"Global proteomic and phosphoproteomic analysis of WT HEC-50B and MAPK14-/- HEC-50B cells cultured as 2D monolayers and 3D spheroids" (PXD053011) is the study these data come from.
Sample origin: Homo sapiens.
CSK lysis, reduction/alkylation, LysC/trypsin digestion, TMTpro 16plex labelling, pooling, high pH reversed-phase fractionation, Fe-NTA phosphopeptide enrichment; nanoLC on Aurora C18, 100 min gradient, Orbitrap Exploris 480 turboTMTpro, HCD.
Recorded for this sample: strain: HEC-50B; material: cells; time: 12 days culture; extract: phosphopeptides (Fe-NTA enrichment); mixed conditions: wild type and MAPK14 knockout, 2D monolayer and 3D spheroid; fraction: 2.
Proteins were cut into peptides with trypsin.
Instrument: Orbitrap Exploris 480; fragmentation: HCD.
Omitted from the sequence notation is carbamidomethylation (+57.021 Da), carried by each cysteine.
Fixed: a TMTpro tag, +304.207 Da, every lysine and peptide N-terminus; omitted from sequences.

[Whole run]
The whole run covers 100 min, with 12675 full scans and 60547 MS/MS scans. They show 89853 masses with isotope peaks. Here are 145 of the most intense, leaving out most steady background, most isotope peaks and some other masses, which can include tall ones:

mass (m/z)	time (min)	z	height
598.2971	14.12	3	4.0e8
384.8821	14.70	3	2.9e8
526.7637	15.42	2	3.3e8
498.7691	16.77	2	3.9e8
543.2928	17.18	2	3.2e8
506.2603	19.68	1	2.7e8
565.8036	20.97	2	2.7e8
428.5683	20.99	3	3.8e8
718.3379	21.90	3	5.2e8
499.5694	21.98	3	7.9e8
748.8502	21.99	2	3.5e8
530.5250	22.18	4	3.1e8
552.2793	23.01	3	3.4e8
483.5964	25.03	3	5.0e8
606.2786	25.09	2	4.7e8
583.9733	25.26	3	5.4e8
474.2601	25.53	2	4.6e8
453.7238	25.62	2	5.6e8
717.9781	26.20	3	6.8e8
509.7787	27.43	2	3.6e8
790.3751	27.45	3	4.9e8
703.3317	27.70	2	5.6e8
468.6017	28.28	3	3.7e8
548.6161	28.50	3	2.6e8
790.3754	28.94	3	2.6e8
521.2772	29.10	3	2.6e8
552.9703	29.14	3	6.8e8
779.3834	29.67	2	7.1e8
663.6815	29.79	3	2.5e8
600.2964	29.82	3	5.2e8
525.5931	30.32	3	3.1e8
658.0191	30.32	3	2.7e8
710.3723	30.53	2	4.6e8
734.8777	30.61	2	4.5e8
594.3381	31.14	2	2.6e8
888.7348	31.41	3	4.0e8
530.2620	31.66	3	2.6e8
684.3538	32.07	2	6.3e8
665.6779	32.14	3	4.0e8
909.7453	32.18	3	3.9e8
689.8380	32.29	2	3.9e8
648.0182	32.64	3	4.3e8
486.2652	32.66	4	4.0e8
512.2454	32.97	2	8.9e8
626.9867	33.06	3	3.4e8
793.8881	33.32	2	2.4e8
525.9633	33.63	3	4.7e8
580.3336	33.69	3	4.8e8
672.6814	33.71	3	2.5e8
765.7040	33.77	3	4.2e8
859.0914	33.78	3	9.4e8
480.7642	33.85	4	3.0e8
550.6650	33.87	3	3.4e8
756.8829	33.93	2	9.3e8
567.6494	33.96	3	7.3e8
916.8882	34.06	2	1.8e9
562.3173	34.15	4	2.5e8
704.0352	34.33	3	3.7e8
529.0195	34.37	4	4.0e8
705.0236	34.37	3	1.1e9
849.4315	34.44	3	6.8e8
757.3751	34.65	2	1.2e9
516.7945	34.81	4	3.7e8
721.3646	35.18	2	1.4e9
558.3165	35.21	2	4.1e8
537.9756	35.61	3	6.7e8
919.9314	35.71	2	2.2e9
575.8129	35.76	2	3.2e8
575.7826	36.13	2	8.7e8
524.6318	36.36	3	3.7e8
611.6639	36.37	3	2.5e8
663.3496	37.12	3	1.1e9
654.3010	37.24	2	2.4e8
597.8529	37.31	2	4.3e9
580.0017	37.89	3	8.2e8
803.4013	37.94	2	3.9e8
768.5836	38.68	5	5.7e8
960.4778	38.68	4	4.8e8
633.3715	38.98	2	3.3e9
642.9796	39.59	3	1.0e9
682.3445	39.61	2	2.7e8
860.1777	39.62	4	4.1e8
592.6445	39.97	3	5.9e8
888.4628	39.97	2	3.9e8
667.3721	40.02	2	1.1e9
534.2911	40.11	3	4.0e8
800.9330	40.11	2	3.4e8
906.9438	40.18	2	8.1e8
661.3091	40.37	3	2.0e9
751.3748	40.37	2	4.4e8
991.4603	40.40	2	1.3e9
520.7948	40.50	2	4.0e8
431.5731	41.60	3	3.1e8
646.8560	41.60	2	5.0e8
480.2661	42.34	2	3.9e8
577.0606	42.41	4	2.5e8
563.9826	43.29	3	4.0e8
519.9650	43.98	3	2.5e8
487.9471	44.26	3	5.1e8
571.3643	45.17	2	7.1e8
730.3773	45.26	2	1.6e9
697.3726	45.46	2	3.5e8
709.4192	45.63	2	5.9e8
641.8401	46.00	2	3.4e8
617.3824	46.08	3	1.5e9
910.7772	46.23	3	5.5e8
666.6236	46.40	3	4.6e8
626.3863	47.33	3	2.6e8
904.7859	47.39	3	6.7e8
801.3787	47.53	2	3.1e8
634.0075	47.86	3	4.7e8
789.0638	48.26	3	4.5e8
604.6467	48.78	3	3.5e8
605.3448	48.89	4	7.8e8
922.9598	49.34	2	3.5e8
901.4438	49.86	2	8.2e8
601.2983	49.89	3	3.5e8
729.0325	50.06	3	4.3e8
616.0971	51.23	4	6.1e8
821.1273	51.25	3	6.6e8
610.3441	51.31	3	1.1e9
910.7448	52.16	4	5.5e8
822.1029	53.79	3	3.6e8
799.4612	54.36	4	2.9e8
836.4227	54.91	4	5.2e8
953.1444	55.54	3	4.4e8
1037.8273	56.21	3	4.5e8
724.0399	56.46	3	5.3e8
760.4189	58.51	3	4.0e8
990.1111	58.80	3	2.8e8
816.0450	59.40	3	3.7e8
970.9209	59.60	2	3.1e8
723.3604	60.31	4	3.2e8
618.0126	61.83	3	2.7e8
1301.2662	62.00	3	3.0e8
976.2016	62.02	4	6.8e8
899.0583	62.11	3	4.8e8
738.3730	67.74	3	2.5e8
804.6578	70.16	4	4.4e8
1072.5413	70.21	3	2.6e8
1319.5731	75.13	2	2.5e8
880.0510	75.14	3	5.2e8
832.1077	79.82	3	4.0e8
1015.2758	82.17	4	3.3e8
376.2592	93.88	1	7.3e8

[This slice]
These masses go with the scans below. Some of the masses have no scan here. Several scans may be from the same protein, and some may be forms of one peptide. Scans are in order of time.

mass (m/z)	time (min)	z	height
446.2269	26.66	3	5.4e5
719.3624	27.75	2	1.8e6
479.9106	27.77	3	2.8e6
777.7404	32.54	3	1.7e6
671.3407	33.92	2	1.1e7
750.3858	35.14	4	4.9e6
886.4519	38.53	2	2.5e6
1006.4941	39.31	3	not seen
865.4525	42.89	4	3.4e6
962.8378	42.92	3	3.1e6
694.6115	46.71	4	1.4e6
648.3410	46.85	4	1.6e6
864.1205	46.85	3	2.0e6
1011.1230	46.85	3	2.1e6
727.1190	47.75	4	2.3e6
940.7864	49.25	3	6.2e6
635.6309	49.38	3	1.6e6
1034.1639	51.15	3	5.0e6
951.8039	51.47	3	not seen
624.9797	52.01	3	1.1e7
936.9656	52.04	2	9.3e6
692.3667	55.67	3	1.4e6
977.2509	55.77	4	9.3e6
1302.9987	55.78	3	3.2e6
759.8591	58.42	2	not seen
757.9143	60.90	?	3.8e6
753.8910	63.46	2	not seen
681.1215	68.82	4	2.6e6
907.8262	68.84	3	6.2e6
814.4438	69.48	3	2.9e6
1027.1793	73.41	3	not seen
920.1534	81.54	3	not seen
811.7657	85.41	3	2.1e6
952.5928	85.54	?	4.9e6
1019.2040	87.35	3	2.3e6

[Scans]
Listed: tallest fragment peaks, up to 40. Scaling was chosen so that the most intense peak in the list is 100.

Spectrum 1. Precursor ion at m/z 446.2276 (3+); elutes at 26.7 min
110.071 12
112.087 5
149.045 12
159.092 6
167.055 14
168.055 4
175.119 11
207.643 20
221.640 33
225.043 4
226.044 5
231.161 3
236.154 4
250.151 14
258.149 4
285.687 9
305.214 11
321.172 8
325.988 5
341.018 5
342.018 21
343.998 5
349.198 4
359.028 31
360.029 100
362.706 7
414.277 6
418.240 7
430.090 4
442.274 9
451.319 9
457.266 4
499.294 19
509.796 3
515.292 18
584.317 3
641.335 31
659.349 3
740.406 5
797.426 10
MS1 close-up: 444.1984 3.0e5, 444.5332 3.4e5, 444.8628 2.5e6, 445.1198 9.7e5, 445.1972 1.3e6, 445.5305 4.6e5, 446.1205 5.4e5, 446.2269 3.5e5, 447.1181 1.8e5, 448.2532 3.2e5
Fragment annotation: 175.119 = y1, 418.240 = y4, 515.292 = y5, 258.149 = y5++, 442.274 = b1, 221.640 = b1++, 499.294 = b2, 250.151 = b2++, 584.317 = y6-H3PO4, 641.335 = y7-H3PO4, 321.172 = y7-H3PO4++, 740.406 = y8-H3PO4, 797.426 = y9-H3PO4, 362.706 = b5-H3PO4++, 414.277 = a1, 110.071 = imm. H, 112.087 = imm. R-NH3, 305.214 = cleaved tag
Hits:
1) HGVGS(ph)PGSVR [near certain]

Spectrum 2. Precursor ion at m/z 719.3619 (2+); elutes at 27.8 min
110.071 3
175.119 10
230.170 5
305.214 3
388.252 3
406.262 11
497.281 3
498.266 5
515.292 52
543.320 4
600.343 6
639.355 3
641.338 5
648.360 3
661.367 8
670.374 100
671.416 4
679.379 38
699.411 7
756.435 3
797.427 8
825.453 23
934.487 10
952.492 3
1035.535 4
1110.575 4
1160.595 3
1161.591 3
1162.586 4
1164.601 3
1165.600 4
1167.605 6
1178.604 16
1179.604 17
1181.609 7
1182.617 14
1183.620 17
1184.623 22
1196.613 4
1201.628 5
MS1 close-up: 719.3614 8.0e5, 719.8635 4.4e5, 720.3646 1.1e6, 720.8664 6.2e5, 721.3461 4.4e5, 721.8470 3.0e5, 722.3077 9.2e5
Compared with scan 1, the neutral mass is about 101.05 Da heavier. Recurring here: scan 1's y1 and y5. Moved by the same mass: scan 1's b1 to 543.320 (b2 here), b2 to 600.343 (b3 here).
Fragment annotation: 175.119 = y1, 515.292 = y5, 406.262 = b1, 543.320 = b2, 600.343 = b3, 699.411 = b4, 756.435 = b5, 497.281 = y5-H2O, 498.266 = y5-NH3, 641.338 = y7-H3PO4, 797.427 = y9-H3PO4, 934.487 = y10-H3PO4, 825.453 = b6-H3PO4, 671.416 = a4, 670.374 = parent-H3PO4++, 110.071 = imm. H, 305.214 = cleaved tag
Hits:
1) THGVGS(ph)PGSVR [near certain]

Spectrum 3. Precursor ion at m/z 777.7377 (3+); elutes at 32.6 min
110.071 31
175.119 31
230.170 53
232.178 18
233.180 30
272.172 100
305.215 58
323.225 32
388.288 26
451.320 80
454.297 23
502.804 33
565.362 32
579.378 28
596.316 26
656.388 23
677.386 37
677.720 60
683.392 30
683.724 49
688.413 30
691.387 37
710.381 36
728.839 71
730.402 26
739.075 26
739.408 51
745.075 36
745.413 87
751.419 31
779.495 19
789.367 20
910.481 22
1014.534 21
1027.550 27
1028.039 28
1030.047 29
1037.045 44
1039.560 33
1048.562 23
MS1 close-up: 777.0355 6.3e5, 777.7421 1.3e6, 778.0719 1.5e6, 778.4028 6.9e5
Fragment annotation: 451.320 = y1, 565.362 = y2, 910.481 = y5, 677.386 = y3-NH3, 454.297 = b3-H3PO4++, 745.075 = parent-H3PO4+++, 305.215 = cleaved tag, 745.413 = parent-H3PO4+++ isotope
Hits:
1) KTS(ph)EEGTSEENK [likely]
2) KT(ph)SEEGTSEENK [long shot]
The site of the modification is ambiguous.

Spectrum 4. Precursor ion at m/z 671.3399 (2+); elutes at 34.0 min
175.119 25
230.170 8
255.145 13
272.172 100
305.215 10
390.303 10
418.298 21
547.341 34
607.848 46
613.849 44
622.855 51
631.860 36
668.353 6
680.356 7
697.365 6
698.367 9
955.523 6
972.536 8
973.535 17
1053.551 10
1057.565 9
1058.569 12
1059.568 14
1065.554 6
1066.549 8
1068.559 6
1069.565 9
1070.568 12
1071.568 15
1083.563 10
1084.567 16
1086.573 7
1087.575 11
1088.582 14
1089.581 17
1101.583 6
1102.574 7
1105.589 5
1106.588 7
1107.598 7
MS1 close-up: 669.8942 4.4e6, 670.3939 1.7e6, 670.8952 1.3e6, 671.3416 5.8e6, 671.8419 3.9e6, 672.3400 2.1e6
Fragment annotation: 175.119 = y1, 272.172 = y2, 418.298 = b1, 547.341 = b2, 255.145 = y2-NH3, 697.365 = y7-H3PO4, 972.536 = b7-H3PO4, 1069.565 = b8-H3PO4, 390.303 = a1, 305.215 = cleaved tag, 1070.568 = b8-H3PO4 isotope, 1071.568 = b8-H3PO4 2nd isotope
Hits:
1) IEPGTST(ph)PR [likely]
2) IEPGTS(ph)TPR [long shot]
3) IEPGT(ph)STPR [long shot]
The site of the modification is ambiguous.

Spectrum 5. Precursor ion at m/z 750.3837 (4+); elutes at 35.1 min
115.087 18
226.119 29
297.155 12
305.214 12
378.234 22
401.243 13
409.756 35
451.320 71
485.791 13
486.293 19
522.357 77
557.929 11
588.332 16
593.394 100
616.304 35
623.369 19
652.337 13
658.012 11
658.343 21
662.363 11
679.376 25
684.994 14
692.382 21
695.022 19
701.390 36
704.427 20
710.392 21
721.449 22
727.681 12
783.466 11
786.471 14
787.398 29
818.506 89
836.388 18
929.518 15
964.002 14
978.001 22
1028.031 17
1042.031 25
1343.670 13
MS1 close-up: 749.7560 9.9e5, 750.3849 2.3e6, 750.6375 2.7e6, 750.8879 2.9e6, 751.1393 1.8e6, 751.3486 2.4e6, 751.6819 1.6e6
Fragment annotation: 451.320 = y1, 522.357 = y2, 593.394 = y3, 721.449 = y4, 818.506 = y5, 409.756 = y5++, 836.388 = b11++, 557.929 = b11+++, 684.994 = b15+++, 727.681 = b16+++, 704.427 = y4-NH3, 401.243 = y5-NH3++, 787.398 = b11-H3PO4++, 978.001 = b15-H3PO4++, 1042.031 = b16-H3PO4++, 226.119 = int. QP, 297.155 = int. PQA, 305.214 = cleaved tag
Hits:
1) RRS(ph)S(ph)PSARPPDVPGQQPQAAK [toss-up]
2) RRSS(ph)PS(ph)ARPPDVPGQQPQAAK [long shot]
3) RRS(ph)SPS(ph)ARPPDVPGQQPQAAK [long shot]
The site of the modification is ambiguous.

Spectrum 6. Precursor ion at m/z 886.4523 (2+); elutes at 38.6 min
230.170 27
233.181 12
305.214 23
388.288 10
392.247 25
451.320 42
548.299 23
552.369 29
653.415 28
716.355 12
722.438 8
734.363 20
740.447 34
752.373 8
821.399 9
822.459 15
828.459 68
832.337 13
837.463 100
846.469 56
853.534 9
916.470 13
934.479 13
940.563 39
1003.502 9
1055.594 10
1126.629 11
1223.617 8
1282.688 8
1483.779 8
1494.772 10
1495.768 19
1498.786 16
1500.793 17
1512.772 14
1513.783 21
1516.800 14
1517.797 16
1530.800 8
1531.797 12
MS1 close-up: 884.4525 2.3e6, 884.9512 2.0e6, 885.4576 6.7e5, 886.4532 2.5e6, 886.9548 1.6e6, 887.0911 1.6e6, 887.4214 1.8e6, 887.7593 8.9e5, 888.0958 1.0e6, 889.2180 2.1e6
Fragment annotation: 451.320 = y1, 552.369 = y2, 653.415 = y3, 740.447 = y4, 853.534 = y5, 940.563 = y6, 1055.594 = y7, 1126.629 = y8, 392.247 = b1, 832.337 = b5, 722.438 = y4-H2O, 1282.688 = y10-H3PO4, 548.299 = b3-H3PO4, 734.363 = b5-H3PO4, 821.399 = b6-H3PO4, 934.479 = b7-H3PO4, 1223.617 = b10-H3PO4, 837.463 = parent-H3PO4++, 305.214 = cleaved tag
Hits:
1) SSS(ph)ADSLSTTK [likely]
2) SS(ph)SADSLSTTK [long shot]
The site of the modification is ambiguous.

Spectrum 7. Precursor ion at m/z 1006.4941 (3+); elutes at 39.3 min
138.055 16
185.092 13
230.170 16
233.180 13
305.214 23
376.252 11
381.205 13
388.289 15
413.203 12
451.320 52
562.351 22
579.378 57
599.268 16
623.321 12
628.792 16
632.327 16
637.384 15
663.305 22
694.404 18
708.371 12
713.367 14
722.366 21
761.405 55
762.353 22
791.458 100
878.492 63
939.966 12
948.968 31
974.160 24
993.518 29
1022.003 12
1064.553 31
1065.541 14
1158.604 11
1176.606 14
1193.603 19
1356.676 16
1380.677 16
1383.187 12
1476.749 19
Fragment annotation: 451.320 = y1, 579.378 = y2, 694.404 = y3, 791.458 = y4, 878.492 = y5, 993.518 = y6, 1064.553 = y7, 1193.603 = y8, 1476.749 = y11, 376.252 = b1, 628.792 = b8++, 562.351 = y2-NH3, 761.405 = b4-H3PO4, 381.205 = b4-H3PO4++, 1158.604 = b8-H3PO4, 623.321 = b9-H3PO4++, 663.305 = b9-H2O++, 722.366 = b11-H3PO4++, 762.353 = b11-H2O++, 185.092 = int. SP, 413.203 = int. PSVE, 599.268 = int. PSVEAD, 305.214 = cleaved tag
Hits:
1) ACRS(ph)PTAQSPTPSVEADSPDQK [very likely]

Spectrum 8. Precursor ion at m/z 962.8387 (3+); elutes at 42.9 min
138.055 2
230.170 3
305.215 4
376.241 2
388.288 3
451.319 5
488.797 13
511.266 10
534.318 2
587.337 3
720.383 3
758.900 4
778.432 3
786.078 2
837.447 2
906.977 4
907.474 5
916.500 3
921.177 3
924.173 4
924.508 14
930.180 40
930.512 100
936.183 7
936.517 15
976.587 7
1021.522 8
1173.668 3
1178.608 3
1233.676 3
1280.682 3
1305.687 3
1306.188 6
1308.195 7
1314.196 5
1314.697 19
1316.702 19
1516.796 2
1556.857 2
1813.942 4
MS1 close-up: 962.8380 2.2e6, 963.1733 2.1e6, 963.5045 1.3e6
Fragment annotation: 451.319 = y1, 376.241 = y4++, 976.587 = y6, 488.797 = y6++, 534.318 = b3, 1021.522 = b7, 511.266 = b7++, 1233.676 = b9, 1516.796 = b12, 758.900 = b12++, 1173.668 = y9-H3PO4, 587.337 = y9-H3PO4++, 778.432 = y13-H3PO4++, 906.977 = b16-H3PO4++, 930.180 = parent-H3PO4+++, 305.215 = cleaved tag, 907.474 = b16-H3PO4++ isotope, 930.512 = parent-H3PO4+++ isotope
Hits:
1) SAASREDLVGPEVGAS(ph)PQSGRK [very likely]

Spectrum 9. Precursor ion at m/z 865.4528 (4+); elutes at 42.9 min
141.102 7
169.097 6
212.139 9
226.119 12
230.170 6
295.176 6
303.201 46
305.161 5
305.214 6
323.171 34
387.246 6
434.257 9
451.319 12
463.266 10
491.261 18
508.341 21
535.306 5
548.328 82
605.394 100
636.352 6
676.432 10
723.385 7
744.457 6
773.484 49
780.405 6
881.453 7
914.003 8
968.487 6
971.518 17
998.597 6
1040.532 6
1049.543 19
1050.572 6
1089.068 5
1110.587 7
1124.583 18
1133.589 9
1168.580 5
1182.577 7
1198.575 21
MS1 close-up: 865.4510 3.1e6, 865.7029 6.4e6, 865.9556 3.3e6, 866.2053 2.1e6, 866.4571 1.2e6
Fragment annotation: 451.319 = y1, 508.341 = y2, 605.394 = y3, 303.201 = y3++, 676.432 = y4, 773.484 = y5, 387.246 = y5++, 998.597 = y7, 548.328 = y8++, 434.257 = b1, 535.306 = b2, 636.352 = b3, 723.385 = b4, 780.405 = b5, 881.453 = b6, 968.487 = b7, 1198.575 = b9, 914.003 = b12++, 141.102 = int. PA-CO, 169.097 = int. PA, 226.119 = int. PQ, 323.171 = int. PPQ, 491.261 = int. PAPPQ, 305.214 = cleaved tag
Hits:
1) ETTSGTSTEPVKNS(ph)SPAPPQPAPGK as its M+1 isotope [very likely]

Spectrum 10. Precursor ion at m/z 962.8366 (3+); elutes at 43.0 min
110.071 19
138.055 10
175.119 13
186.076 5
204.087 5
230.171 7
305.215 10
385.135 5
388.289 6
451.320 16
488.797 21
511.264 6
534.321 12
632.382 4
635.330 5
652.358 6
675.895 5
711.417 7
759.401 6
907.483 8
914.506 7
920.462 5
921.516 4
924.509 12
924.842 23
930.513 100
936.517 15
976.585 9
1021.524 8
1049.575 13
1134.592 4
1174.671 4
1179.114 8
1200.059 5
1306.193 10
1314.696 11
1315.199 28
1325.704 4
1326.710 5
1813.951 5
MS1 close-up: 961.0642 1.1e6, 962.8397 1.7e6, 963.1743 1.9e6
Same precursor as scan 8 and at about the same time. The peaks in common include scan 8's b3, b7, b7++, y1, y6 and y6++.
Fragment annotation: 451.320 = y1, 976.585 = y6, 488.797 = y6++, 534.321 = b3, 1021.524 = b7, 511.264 = b7++, 305.215 = cleaved tag
Hits:
1) SAASREDLVGPEVGAS(ph)PQSGRK [toss-up]

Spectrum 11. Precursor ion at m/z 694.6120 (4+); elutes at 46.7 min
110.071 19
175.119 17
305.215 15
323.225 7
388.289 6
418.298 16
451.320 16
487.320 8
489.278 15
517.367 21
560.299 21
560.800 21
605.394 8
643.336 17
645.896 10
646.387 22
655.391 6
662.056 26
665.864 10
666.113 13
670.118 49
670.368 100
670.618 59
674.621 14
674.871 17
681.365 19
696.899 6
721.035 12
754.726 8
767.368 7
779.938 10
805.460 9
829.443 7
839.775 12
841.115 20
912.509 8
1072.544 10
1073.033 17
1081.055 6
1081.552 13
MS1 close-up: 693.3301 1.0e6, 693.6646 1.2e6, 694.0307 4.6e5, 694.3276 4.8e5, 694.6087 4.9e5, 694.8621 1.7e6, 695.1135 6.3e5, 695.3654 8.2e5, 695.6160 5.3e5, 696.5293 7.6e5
Fragment annotation: 175.119 = y1, 489.278 = y4, 767.368 = y6, 560.299 = y9++, 418.298 = b1, 517.367 = b2, 696.899 = b10++, 643.336 = y11-H3PO4++, 1081.055 = y19-H3PO4++, 779.938 = b12-H3PO4++, 670.118 = parent-H3PO4++++, 110.071 = imm. H, 305.215 = cleaved tag, 560.800 = y9++ isotope, 670.368 = parent-H3PO4++++ isotope, 670.618 = parent-H3PO4++++ 2nd isotope, 1081.552 = y19-H3PO4++ isotope
Hits:
1) LVPTGPTHREPS(ph)PVRYDNLSR [very likely]

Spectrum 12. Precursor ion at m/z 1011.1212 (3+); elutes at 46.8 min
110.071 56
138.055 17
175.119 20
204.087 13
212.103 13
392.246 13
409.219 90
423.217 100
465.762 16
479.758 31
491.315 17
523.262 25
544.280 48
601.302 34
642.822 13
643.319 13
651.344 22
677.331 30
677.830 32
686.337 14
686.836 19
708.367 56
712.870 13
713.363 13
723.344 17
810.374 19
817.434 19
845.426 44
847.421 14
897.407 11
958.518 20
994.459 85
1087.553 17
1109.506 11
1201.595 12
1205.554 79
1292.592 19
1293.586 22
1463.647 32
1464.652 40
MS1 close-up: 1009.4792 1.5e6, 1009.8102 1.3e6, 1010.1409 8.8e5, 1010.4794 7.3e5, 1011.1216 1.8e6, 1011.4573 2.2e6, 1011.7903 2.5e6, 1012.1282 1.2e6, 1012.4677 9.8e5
Fragment annotation: 175.119 = y1, 409.219 = y3, 523.262 = y4, 723.344 = y6, 810.374 = y7, 897.407 = y8, 994.459 = y9, 1205.554 = y11, 1292.592 = y12, 1463.647 = y14, 392.246 = b1, 491.315 = b2, 651.344 = b3, 708.367 = b4, 845.426 = b5, 423.217 = b5++, 958.518 = b6, 479.758 = b6++, 1087.553 = b7, 544.280 = b7++, 1201.595 = b8, 601.302 = b8++, 642.822 = b9-H3PO4++, 686.337 = b10-H3PO4++, 817.434 = a5, 212.103 = int. PN, 110.071 = imm. H, 643.319 = b9-H3PO4++ isotope, 686.836 = b10-H3PO4++ isotope, 1293.586 = y12 isotope, 1464.652 = y14 isotope
Hits:
1) SVCGHLENT(ph)SVGNSPNPSSAENSFR [likely]
2) SVCGHLENTS(ph)VGNSPNPSSAENSFR [long shot]
The site of the modification is ambiguous.

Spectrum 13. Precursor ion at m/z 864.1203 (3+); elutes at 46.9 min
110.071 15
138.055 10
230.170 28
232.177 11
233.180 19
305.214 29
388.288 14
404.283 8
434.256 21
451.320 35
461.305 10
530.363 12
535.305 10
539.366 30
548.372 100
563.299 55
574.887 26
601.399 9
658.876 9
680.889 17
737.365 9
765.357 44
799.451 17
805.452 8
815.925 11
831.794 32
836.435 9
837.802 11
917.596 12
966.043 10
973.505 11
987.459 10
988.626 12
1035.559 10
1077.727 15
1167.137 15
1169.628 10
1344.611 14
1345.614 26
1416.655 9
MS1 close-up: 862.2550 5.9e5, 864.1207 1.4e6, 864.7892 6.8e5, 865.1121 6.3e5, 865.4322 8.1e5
Fragment annotation: 451.320 = y1, 548.372 = y2, 1077.727 = y4, 539.366 = y4++, 574.887 = y5++, 434.256 = b1, 563.299 = b2, 530.363 = y2-H2O, 987.459 = b6-H3PO4, 1344.611 = b9-H3PO4, 535.305 = a2, 601.399 = int. APK, 305.214 = cleaved tag
Hits:
1) EEPS(ph)EEEIDAPKPK [near certain]

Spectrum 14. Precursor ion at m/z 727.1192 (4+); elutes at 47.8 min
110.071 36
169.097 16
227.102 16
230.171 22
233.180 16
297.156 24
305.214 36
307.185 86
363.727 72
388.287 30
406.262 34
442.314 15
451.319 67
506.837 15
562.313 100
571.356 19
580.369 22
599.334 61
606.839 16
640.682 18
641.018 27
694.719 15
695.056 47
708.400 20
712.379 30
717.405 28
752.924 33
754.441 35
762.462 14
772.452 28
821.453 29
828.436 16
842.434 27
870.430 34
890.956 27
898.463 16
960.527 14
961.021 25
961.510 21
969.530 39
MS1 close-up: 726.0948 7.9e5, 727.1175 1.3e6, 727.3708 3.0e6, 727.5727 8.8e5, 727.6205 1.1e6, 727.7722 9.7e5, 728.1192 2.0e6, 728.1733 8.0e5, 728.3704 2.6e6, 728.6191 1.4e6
Fragment annotation: 451.319 = y1, 580.369 = y2, 406.262 = b1, 870.430 = b5, 762.462 = y4-H3PO4, 842.434 = y4-H2O, 717.405 = y10-H3PO4++, 752.924 = y11-H3PO4++, 821.453 = y12-H3PO4++, 969.530 = y15-H3PO4++, 562.313 = b3-H3PO4, 772.452 = b5-H3PO4, 297.156 = int. PAQ, 110.071 = imm. H, 305.214 = cleaved tag
Hits:
1) TSS(ph)PIPAQHAPRPYASS(ph)LEK [toss-up]
2) TSS(ph)PIPAQHAPRPYAS(ph)SLEK [long shot]
3) TS(ph)SPIPAQHAPRPYASS(ph)LEK [long shot]
The site of the modification is ambiguous.

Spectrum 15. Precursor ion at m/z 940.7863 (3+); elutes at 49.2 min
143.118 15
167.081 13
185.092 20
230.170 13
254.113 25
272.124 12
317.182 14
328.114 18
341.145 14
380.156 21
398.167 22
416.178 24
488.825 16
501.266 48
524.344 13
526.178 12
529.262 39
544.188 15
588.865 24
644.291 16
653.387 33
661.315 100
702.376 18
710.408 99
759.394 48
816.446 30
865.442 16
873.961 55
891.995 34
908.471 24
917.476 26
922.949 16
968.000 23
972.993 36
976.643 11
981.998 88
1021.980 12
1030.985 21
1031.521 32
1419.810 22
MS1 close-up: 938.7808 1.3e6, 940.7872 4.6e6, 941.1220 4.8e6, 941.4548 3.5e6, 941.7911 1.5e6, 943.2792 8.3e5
Fragment annotation: 661.315 = y7, 702.376 = b7++, 759.394 = b8++, 865.442 = b10++, 922.949 = b11++, 1030.985 = b13++, 644.291 = y7-NH3, 976.643 = b4-H3PO4, 488.825 = b4-H3PO4++, 524.344 = b5-H3PO4++, 588.865 = b6-H3PO4++, 653.387 = b7-H3PO4++, 1419.810 = b8-H3PO4, 710.408 = b8-H3PO4++, 816.446 = b10-H3PO4++, 873.961 = b11-H3PO4++, 917.476 = b12-H3PO4++, 981.998 = b13-H3PO4++, 1021.980 = b13-H2O++, 167.081 = int. PS-H2O, 185.092 = int. PS, 254.113 = int. PSS-H2O, 272.124 = int. PSS, 328.114 = int. PDD, 341.145 = int. ENP, 416.178 = int. PSSSG, 529.262 = int. PSSSGI, 544.188 = int. PDDSE
Hits:
1) GKLS(ph)AEENPDDSEVPSSSGIN [near certain]

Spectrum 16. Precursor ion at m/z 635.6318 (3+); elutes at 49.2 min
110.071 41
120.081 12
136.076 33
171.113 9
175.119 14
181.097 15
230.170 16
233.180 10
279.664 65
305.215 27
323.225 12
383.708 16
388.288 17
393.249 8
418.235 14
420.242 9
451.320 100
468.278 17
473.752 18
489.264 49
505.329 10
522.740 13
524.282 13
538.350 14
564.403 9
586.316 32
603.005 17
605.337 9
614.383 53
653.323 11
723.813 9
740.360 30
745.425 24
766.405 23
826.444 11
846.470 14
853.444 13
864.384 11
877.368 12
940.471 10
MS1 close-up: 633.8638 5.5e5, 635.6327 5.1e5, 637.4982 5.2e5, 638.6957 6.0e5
Fragment annotation: 451.320 = y1, 614.383 = y2, 745.425 = y3, 846.470 = y4, 420.242 = b1, 489.264 = b2-H3PO4, 586.316 = b3-H3PO4, 864.384 = b5-H3PO4, 136.076 = imm. Y, 305.215 = cleaved tag
Hits:
1) DS(ph)PPT(ph)PTMYK [near certain]

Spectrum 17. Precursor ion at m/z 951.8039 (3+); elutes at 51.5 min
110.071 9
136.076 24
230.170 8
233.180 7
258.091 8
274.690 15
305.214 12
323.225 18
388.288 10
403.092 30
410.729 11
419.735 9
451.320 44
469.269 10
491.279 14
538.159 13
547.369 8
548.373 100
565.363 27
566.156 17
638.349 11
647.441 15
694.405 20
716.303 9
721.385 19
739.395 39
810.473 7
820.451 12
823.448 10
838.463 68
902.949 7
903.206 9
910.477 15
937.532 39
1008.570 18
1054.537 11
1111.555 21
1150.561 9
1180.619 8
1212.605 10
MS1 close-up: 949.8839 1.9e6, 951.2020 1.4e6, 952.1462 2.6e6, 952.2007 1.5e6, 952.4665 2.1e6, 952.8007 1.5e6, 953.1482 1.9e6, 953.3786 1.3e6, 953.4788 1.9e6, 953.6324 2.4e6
Fragment annotation: 451.320 = y1, 565.363 = y2, 694.405 = y3, 823.448 = y4, 910.477 = y5, 1054.537 = y7, 1111.555 = y8, 1212.605 = y9, 491.279 = b2, 638.349 = b3, 739.395 = b4, 838.463 = b5, 937.532 = b6, 1008.570 = b7, 1180.619 = b9, 721.385 = b4-H2O, 820.451 = b5-H2O, 810.473 = a5, 305.214 = cleaved tag
Hits:
1) ADFTVVAGDEGSSTTGGSSEENK [near certain]

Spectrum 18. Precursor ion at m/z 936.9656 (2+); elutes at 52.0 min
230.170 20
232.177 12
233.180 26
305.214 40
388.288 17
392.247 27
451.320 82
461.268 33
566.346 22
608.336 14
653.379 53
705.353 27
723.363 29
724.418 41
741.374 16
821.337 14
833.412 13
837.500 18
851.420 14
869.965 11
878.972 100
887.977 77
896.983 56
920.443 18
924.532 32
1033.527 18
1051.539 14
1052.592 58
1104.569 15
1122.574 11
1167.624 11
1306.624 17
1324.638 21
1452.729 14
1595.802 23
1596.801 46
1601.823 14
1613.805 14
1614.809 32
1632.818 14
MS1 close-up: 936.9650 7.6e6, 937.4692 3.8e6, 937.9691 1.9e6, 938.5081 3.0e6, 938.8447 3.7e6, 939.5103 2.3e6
Fragment annotation: 451.320 = y1, 566.346 = y2, 653.379 = y3, 724.418 = y4, 837.500 = y5, 924.532 = y6, 1052.592 = y8, 1167.624 = y9, 392.247 = b1, 821.337 = b4, 461.268 = b2-H3PO4, 608.336 = b3-H3PO4, 723.363 = b4-H3PO4, 851.420 = b6-H3PO4, 1051.539 = b8-H3PO4, 1122.574 = b9-H3PO4, 1324.638 = b11-H3PO4, 887.977 = parent-H3PO4++, 305.214 = cleaved tag
Hits:
1) SS(ph)FDGASLASDK [very likely]

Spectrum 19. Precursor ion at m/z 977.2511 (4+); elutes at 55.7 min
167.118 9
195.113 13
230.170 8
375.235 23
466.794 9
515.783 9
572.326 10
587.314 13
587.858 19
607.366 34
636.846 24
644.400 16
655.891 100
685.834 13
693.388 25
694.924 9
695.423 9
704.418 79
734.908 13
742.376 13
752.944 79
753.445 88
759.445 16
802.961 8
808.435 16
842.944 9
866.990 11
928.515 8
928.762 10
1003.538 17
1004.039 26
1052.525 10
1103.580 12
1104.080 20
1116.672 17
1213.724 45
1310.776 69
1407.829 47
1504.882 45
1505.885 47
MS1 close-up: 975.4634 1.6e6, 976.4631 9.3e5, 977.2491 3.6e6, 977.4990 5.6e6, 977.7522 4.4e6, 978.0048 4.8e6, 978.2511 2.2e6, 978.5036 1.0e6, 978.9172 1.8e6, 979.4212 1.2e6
Fragment annotation: 375.235 = y3, 587.314 = y5, 1116.672 = y7, 1213.724 = y8, 607.366 = y8++, 1310.776 = y9, 655.891 = y9++, 1407.829 = y10, 704.418 = y10++, 1504.882 = y11, 752.944 = y11++, 685.834 = b6++, 742.376 = b7++, 515.783 = b4-H3PO4++, 572.326 = b5-H3PO4++, 636.846 = b6-H3PO4++, 693.388 = b7-H3PO4++, 808.435 = b9-H3PO4++, 1052.525 = b14-H3PO4++, 167.118 = int. PP-CO, 195.113 = int. PP, 753.445 = y11++ isotope, 1505.885 = y11 isotope
Hits:
1) S(ph)KGS(ph)LEITESQSADAEPPPPPKPDLSR [near certain]

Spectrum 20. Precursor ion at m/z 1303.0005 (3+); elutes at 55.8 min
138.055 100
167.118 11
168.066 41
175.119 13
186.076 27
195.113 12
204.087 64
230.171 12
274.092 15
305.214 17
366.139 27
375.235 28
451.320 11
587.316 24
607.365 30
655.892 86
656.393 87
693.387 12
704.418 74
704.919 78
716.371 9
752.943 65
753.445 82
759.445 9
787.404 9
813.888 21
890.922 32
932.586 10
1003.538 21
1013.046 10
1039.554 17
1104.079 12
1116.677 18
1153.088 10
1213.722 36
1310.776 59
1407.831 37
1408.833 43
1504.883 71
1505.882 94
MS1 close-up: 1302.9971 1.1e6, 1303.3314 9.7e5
Fragment annotation: 175.119 = y1, 375.235 = y3, 587.316 = y5, 1116.677 = y7, 1213.722 = y8, 607.365 = y8++, 1310.776 = y9, 655.892 = y9++, 1407.831 = y10, 704.418 = y10++, 1504.883 = y11, 752.943 = y11++, 1153.088 = y19-NH3++, 693.387 = b7-H3PO4++, 305.214 = cleaved tag, 656.393 = y9++ isotope, 704.919 = y10++ isotope, 753.445 = y11++ isotope, 1408.833 = y10 isotope, 1505.882 = y11 isotope
Hits:
1) S(ph)KGS(ph)LEITESQSADAEPPPPPKPDLSR as its M+1 isotope [toss-up]
2) S(ph)KGSLEITES(ph)QSADAEPPPPPKPDLSR as its M+1 isotope [long shot]
3) S(ph)KGSLEITESQS(ph)ADAEPPPPPKPDLSR as its M+1 isotope [long shot]
The site of the modification is ambiguous.

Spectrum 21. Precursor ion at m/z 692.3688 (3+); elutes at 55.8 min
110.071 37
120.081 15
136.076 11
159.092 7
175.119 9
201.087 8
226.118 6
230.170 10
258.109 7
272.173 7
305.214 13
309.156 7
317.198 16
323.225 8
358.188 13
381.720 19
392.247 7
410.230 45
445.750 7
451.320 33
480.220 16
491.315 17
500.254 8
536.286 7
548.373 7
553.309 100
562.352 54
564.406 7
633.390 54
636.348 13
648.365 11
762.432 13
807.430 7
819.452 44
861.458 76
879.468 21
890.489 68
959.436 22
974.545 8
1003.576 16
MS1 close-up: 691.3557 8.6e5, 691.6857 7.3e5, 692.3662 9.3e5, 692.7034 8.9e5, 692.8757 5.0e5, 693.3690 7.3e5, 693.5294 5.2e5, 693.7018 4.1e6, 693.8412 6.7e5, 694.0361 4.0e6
Fragment annotation: 175.119 = y1, 272.173 = y2, 553.309 = y5, 959.436 = y8, 480.220 = y8++, 392.247 = b1, 491.315 = b2, 562.352 = b3, 633.390 = b4, 762.432 = b5, 819.452 = b6, 890.489 = b7, 1003.576 = b8, 536.286 = y5-NH3, 636.348 = y6-H3PO4, 861.458 = y8-H3PO4, 974.545 = y9-H3PO4, 201.087 = int. AE, 226.118 = int. PQ, 258.109 = int. AEG, 305.214 = cleaved tag
Hits:
1) SVAAEGALLPQT(ph)PPSPR [near certain]

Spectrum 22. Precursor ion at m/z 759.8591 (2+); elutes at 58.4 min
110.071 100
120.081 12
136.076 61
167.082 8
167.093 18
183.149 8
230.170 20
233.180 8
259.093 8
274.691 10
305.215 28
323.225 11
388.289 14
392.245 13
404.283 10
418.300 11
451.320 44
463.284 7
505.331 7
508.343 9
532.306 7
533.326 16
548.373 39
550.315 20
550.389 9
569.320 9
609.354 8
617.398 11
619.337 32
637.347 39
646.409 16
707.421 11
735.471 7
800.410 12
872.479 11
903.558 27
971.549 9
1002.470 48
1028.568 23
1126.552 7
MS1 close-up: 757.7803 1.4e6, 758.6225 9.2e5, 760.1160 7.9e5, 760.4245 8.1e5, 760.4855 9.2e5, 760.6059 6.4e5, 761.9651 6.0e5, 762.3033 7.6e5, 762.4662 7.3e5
Fragment annotation: 451.320 = y1, 548.373 = y2, 392.245 = b1, 550.315 = b3, 637.347 = b4, 617.398 = y3-H3PO4, 532.306 = b3-H2O, 619.337 = b4-H2O, 609.354 = a4, 305.215 = cleaved tag
Hits:
1) SSASS(ph)S(ph)PK [likely]
2) SSAS(ph)SS(ph)PK [long shot]
The site of the modification is ambiguous.

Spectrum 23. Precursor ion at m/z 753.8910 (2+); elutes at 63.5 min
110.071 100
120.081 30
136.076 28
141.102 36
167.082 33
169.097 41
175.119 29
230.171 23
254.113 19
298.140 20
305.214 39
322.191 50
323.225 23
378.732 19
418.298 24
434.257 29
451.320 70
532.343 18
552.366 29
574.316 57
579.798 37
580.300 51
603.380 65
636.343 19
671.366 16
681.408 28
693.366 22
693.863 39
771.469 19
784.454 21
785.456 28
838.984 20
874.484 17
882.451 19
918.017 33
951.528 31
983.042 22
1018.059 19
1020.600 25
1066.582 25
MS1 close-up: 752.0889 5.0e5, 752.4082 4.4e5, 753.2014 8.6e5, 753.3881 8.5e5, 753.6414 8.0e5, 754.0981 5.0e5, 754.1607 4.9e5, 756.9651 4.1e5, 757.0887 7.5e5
Fragment annotation: nothing assigned
Hits: no confident match

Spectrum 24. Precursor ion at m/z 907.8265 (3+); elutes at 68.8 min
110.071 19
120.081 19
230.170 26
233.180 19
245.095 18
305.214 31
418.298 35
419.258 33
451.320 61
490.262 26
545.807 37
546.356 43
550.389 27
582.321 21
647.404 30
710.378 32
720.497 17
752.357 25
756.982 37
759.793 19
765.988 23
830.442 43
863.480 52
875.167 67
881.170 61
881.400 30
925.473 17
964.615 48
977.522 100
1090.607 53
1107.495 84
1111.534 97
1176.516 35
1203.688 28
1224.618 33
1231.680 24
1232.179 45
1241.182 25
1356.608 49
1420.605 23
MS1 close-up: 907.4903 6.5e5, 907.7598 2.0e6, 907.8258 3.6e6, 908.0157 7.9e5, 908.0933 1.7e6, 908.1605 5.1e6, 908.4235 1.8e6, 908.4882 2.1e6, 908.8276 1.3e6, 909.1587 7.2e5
Fragment annotation: 451.320 = y1, 550.389 = y2, 720.497 = y4, 964.615 = y6, 863.480 = y12++, 419.258 = b1, 582.321 = b2, 710.378 = b3, 925.473 = b5, 1111.534 = b7, 1224.618 = b8, 756.982 = y11-H3PO4++, 830.442 = b12-H3PO4++, 875.167 = parent-H3PO4+++, 120.081 = imm. F, 305.214 = cleaved tag
Hits:
1) NYQSQADIPIRS(ph)PFGIVK [near certain]

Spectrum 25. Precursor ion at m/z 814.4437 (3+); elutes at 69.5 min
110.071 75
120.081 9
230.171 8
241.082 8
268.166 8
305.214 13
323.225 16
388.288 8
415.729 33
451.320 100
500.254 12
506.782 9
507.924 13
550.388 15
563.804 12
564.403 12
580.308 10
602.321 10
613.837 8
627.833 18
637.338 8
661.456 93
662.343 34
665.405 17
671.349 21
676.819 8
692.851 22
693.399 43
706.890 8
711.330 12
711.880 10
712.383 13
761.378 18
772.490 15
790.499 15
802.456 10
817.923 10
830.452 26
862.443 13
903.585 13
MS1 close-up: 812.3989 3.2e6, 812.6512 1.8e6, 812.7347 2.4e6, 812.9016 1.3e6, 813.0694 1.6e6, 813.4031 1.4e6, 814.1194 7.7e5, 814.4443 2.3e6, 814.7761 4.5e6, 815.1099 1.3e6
Fragment annotation: 451.320 = y1, 564.403 = y2, 661.456 = y3, 790.499 = y4, 903.585 = y5, 580.308 = b3, 693.399 = b4, 830.452 = b5, 415.729 = b5++, 676.819 = b10++, 772.490 = y4-H2O, 506.782 = b7-H3PO4++, 563.804 = b9-H3PO4++, 627.833 = b10-H3PO4++, 671.349 = b11-H3PO4++, 711.330 = b11-H2O++, 802.456 = a5, 110.071 = imm. H, 305.214 = cleaved tag
Hits:
1) MSGLHIS(ph)GGQSVLEPIK [near certain]

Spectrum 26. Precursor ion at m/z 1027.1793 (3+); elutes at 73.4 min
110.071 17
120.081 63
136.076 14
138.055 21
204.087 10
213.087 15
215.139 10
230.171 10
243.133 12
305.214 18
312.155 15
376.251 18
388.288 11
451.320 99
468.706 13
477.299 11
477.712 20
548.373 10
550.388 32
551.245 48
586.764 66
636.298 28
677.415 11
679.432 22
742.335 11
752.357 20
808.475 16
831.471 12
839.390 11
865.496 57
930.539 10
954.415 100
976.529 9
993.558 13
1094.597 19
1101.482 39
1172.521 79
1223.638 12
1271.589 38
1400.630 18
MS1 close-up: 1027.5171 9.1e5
Fragment annotation: 451.320 = y1, 550.388 = y2, 679.432 = y3, 808.475 = y4, 865.496 = y5, 993.558 = y6, 1094.597 = y7, 1223.638 = y8, 376.251 = b1, 477.299 = b2, 752.357 = b4, 839.390 = b5, 954.415 = b6, 1101.482 = b7, 1172.521 = b8, 1271.589 = b9, 1400.630 = b10, 976.529 = y6-NH3, 215.139 = int. TL, 243.133 = int. LE, 120.081 = imm. F, 305.214 = cleaved tag
Hits:
1) ATCDSDFAVETLELETQGEEVK [near certain]

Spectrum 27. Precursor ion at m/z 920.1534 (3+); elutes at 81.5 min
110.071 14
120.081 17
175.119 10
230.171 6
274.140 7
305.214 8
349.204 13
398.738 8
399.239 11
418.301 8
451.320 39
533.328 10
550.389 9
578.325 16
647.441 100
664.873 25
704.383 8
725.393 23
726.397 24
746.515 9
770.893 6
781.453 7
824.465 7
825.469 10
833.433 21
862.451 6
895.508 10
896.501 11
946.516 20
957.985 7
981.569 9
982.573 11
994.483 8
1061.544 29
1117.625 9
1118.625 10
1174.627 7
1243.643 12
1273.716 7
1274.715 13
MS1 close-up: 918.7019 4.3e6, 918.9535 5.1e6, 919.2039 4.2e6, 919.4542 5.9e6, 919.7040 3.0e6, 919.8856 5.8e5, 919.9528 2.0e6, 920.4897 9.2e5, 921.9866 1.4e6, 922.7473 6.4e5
Fragment annotation: 451.320 = y1, 550.389 = y2, 647.441 = y3, 746.515 = y4, 418.301 = b1, 533.328 = b2, 833.433 = b5, 946.516 = b6, 1061.544 = b7, 1174.627 = b8, 1243.643 = b9-H3PO4, 305.214 = cleaved tag
Hits:
1) LDGNELDLS(ph)LSDLNEVPVK [toss-up]
2) LDGNELDLSLS(ph)DLNEVPVK [toss-up]
The site of the modification is ambiguous.

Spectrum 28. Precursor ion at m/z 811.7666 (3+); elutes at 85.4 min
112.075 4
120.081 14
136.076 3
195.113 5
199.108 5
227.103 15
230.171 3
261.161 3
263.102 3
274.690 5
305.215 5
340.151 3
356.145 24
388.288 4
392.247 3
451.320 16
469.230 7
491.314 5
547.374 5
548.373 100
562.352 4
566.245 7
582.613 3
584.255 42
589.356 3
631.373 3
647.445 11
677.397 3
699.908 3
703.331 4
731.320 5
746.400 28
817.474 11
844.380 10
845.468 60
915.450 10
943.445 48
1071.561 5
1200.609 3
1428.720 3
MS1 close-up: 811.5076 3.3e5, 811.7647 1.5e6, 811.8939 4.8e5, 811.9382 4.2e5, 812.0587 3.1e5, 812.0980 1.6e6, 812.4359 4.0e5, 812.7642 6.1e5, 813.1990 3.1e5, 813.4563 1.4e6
Fragment annotation: 451.320 = y1, 548.373 = y2, 274.690 = y2++, 647.445 = y3, 392.247 = b1, 491.314 = b2, 562.352 = b3, 844.380 = b5, 943.445 = b6, 631.373 = b4-H3PO4, 746.400 = b5-H3PO4, 845.468 = b6-H3PO4, 1071.561 = b8-H3PO4, 1200.609 = b9-H3PO4, 1428.720 = b11-H3PO4, 915.450 = a6, 199.108 = int. PE-CO, 227.103 = int. PE, 261.161 = int. FL, 263.102 = int. DF, 356.145 = int. PEE, 469.230 = int. PEEL, 584.255 = int. PEELD, 731.320 = int. PEELDF, 120.081 = imm. F, 305.215 = cleaved tag
Hits:
1) SVAS(ph)DVPEELDFLVPK [near certain]

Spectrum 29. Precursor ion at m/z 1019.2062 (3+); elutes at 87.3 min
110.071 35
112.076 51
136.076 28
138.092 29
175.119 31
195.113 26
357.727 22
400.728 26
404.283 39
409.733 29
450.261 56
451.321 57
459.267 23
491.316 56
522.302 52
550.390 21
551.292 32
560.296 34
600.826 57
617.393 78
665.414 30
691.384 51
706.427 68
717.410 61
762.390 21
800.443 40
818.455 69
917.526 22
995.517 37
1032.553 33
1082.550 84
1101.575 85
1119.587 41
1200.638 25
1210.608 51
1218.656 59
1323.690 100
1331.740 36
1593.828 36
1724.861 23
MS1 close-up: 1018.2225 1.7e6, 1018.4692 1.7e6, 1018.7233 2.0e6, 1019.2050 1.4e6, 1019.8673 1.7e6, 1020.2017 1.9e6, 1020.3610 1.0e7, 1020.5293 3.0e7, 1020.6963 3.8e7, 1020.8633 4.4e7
Fragment annotation: 175.119 = y1, 522.302 = y4, 706.427 = y6, 995.517 = y9, 1082.550 = y10, 1210.608 = y11, 1323.690 = y12, 1593.828 = y15, 1724.861 = y16, 404.283 = b1, 491.316 = b2, 717.410 = b4, 818.455 = b5, 917.526 = b6, 1032.553 = b7, 1119.587 = b8, 1218.656 = b9, 1331.740 = b10, 800.443 = b5-H2O, 1101.575 = b8-H2O, 1200.638 = b9-H2O, 136.076 = imm. Y
Hits:
1) VSPETVDSVIMGNVLQSSSDAIYLAR [near certain]

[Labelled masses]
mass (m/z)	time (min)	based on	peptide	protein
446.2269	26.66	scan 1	HGVGS(ph)PGSVR	PTPDC1
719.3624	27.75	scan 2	THGVGS(ph)PGSVR	PTPDC1
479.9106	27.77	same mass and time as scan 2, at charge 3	THGVGS(ph)PGSVR	PTPDC1
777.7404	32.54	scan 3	KTS(ph)EEGTSEENK (site uncertain)	GTF3C3
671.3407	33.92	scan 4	IEPGTST(ph)PR (site uncertain)	RALGPS2
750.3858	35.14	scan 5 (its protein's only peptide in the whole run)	RRS(ph)S(ph)PSARPPDVPGQQPQAAK (site uncertain)	ZFP91 (rests on one peptide)
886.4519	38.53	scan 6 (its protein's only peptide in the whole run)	SSS(ph)ADSLSTTK (site uncertain)	EXO1 (rests on one peptide)
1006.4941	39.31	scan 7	ACRS(ph)PTAQSPTPSVEADSPDQK	GRAMD2B
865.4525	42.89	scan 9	ETTSGTSTEPVKNS(ph)SPAPPQPAPGK as its M+1 isotope	-
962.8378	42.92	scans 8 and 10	SAASREDLVGPEVGAS(ph)PQSGRK	RALGPS2
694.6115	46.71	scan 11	LVPTGPTHREPS(ph)PVRYDNLSR	ZDHHC5
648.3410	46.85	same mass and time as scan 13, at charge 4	EEPS(ph)EEEIDAPKPK	DDX21
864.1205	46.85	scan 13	EEPS(ph)EEEIDAPKPK	DDX21
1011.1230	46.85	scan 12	SVCGHLENT(ph)SVGNSPNPSSAENSFR (site uncertain)	GRAMD2B
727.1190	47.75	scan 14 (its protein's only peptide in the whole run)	TSS(ph)PIPAQHAPRPYASS(ph)LEK (site uncertain)	RNF31 (rests on one peptide)
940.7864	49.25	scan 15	GKLS(ph)AEENPDDSEVPSSSGIN	GTF3C3
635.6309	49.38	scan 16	DS(ph)PPT(ph)PTMYK	ZDHHC5
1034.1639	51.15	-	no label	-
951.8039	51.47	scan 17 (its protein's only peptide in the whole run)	ADFTVVAGDEGSSTTGGSSEENK	LIG3 (rests on one peptide)
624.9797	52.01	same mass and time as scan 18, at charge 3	SS(ph)FDGASLASDK	GRAMD2B
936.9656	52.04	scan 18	SS(ph)FDGASLASDK	GRAMD2B
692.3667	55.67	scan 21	SVAAEGALLPQT(ph)PPSPR	RALGPS2
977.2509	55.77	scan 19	S(ph)KGS(ph)LEITESQSADAEPPPPPKPDLSR	ZDHHC5
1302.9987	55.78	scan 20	S(ph)KGS(ph)LEITESQSADAEPPPPPKPDLSR as its M+1 isotope (uncertain)	ZDHHC5, if the peptide is right
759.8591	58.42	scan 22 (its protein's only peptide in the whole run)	SSASS(ph)S(ph)PK (site uncertain)	TCEA3 (rests on one peptide)
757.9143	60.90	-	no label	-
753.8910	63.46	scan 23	no label	-
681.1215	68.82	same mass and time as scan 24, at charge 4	NYQSQADIPIRS(ph)PFGIVK	ZNF638
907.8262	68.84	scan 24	NYQSQADIPIRS(ph)PFGIVK	ZNF638
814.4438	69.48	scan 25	MSGLHIS(ph)GGQSVLEPIK	ZNF638
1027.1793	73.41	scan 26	ATCDSDFAVETLELETQGEEVK	ZNF638
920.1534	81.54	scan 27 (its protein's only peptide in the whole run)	LDGNELDLS(ph)LSDLNEVPVK (site uncertain)	LRRC59 (rests on one peptide)
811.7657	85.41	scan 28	SVAS(ph)DVPEELDFLVPK	ZNF638
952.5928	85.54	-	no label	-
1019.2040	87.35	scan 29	VSPETVDSVIMGNVLQSSSDAIYLAR	ACAA2

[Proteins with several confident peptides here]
- Scans 1 and 2: 2 peptides of Protein tyrosine phosphatase domain-containing protein 1 (PTPDC1, A2A3K4). These scans cover residues 529-539 of its 754 residues.
- Scans 3 and 15: 2 peptides of General transcription factor 3C polypeptide 3 (GTF3C3, Q9Y5Q9). These scans cover residues 40-60 and 360-371 of its 886 residues.
- Scans 4, 8 and 21: 3 peptides of Ras-specific guanine nucleotide-releasing factor RalGPS2 (RALGPS2, Q86X27). These scans cover residues 284-331 of its 583 residues. Scan 10 may belong here too.
- Scans 7, 12 and 18: 3 peptides of GRAM domain-containing protein 2B (GRAMD2B, Q96HH9). These scans cover residues 41-62, 71-82 and 212-236 of its 432 residues.
- Scans 11, 16 and 19: 3 peptides of Palmitoyltransferase ZDHHC5 (ZDHHC5, Q9C0B5). These scans cover residues 296-322, 344-353 and 518-538 of its 715 residues. Scan 20 may belong here too.
- Scans 24, 25, 26 and 28: 4 peptides of Zinc finger protein 638 (ZNF638, Q14966). These scans cover residues 293-309, 372-389, 1154-1175 and 1910-1925 of its 1978 residues.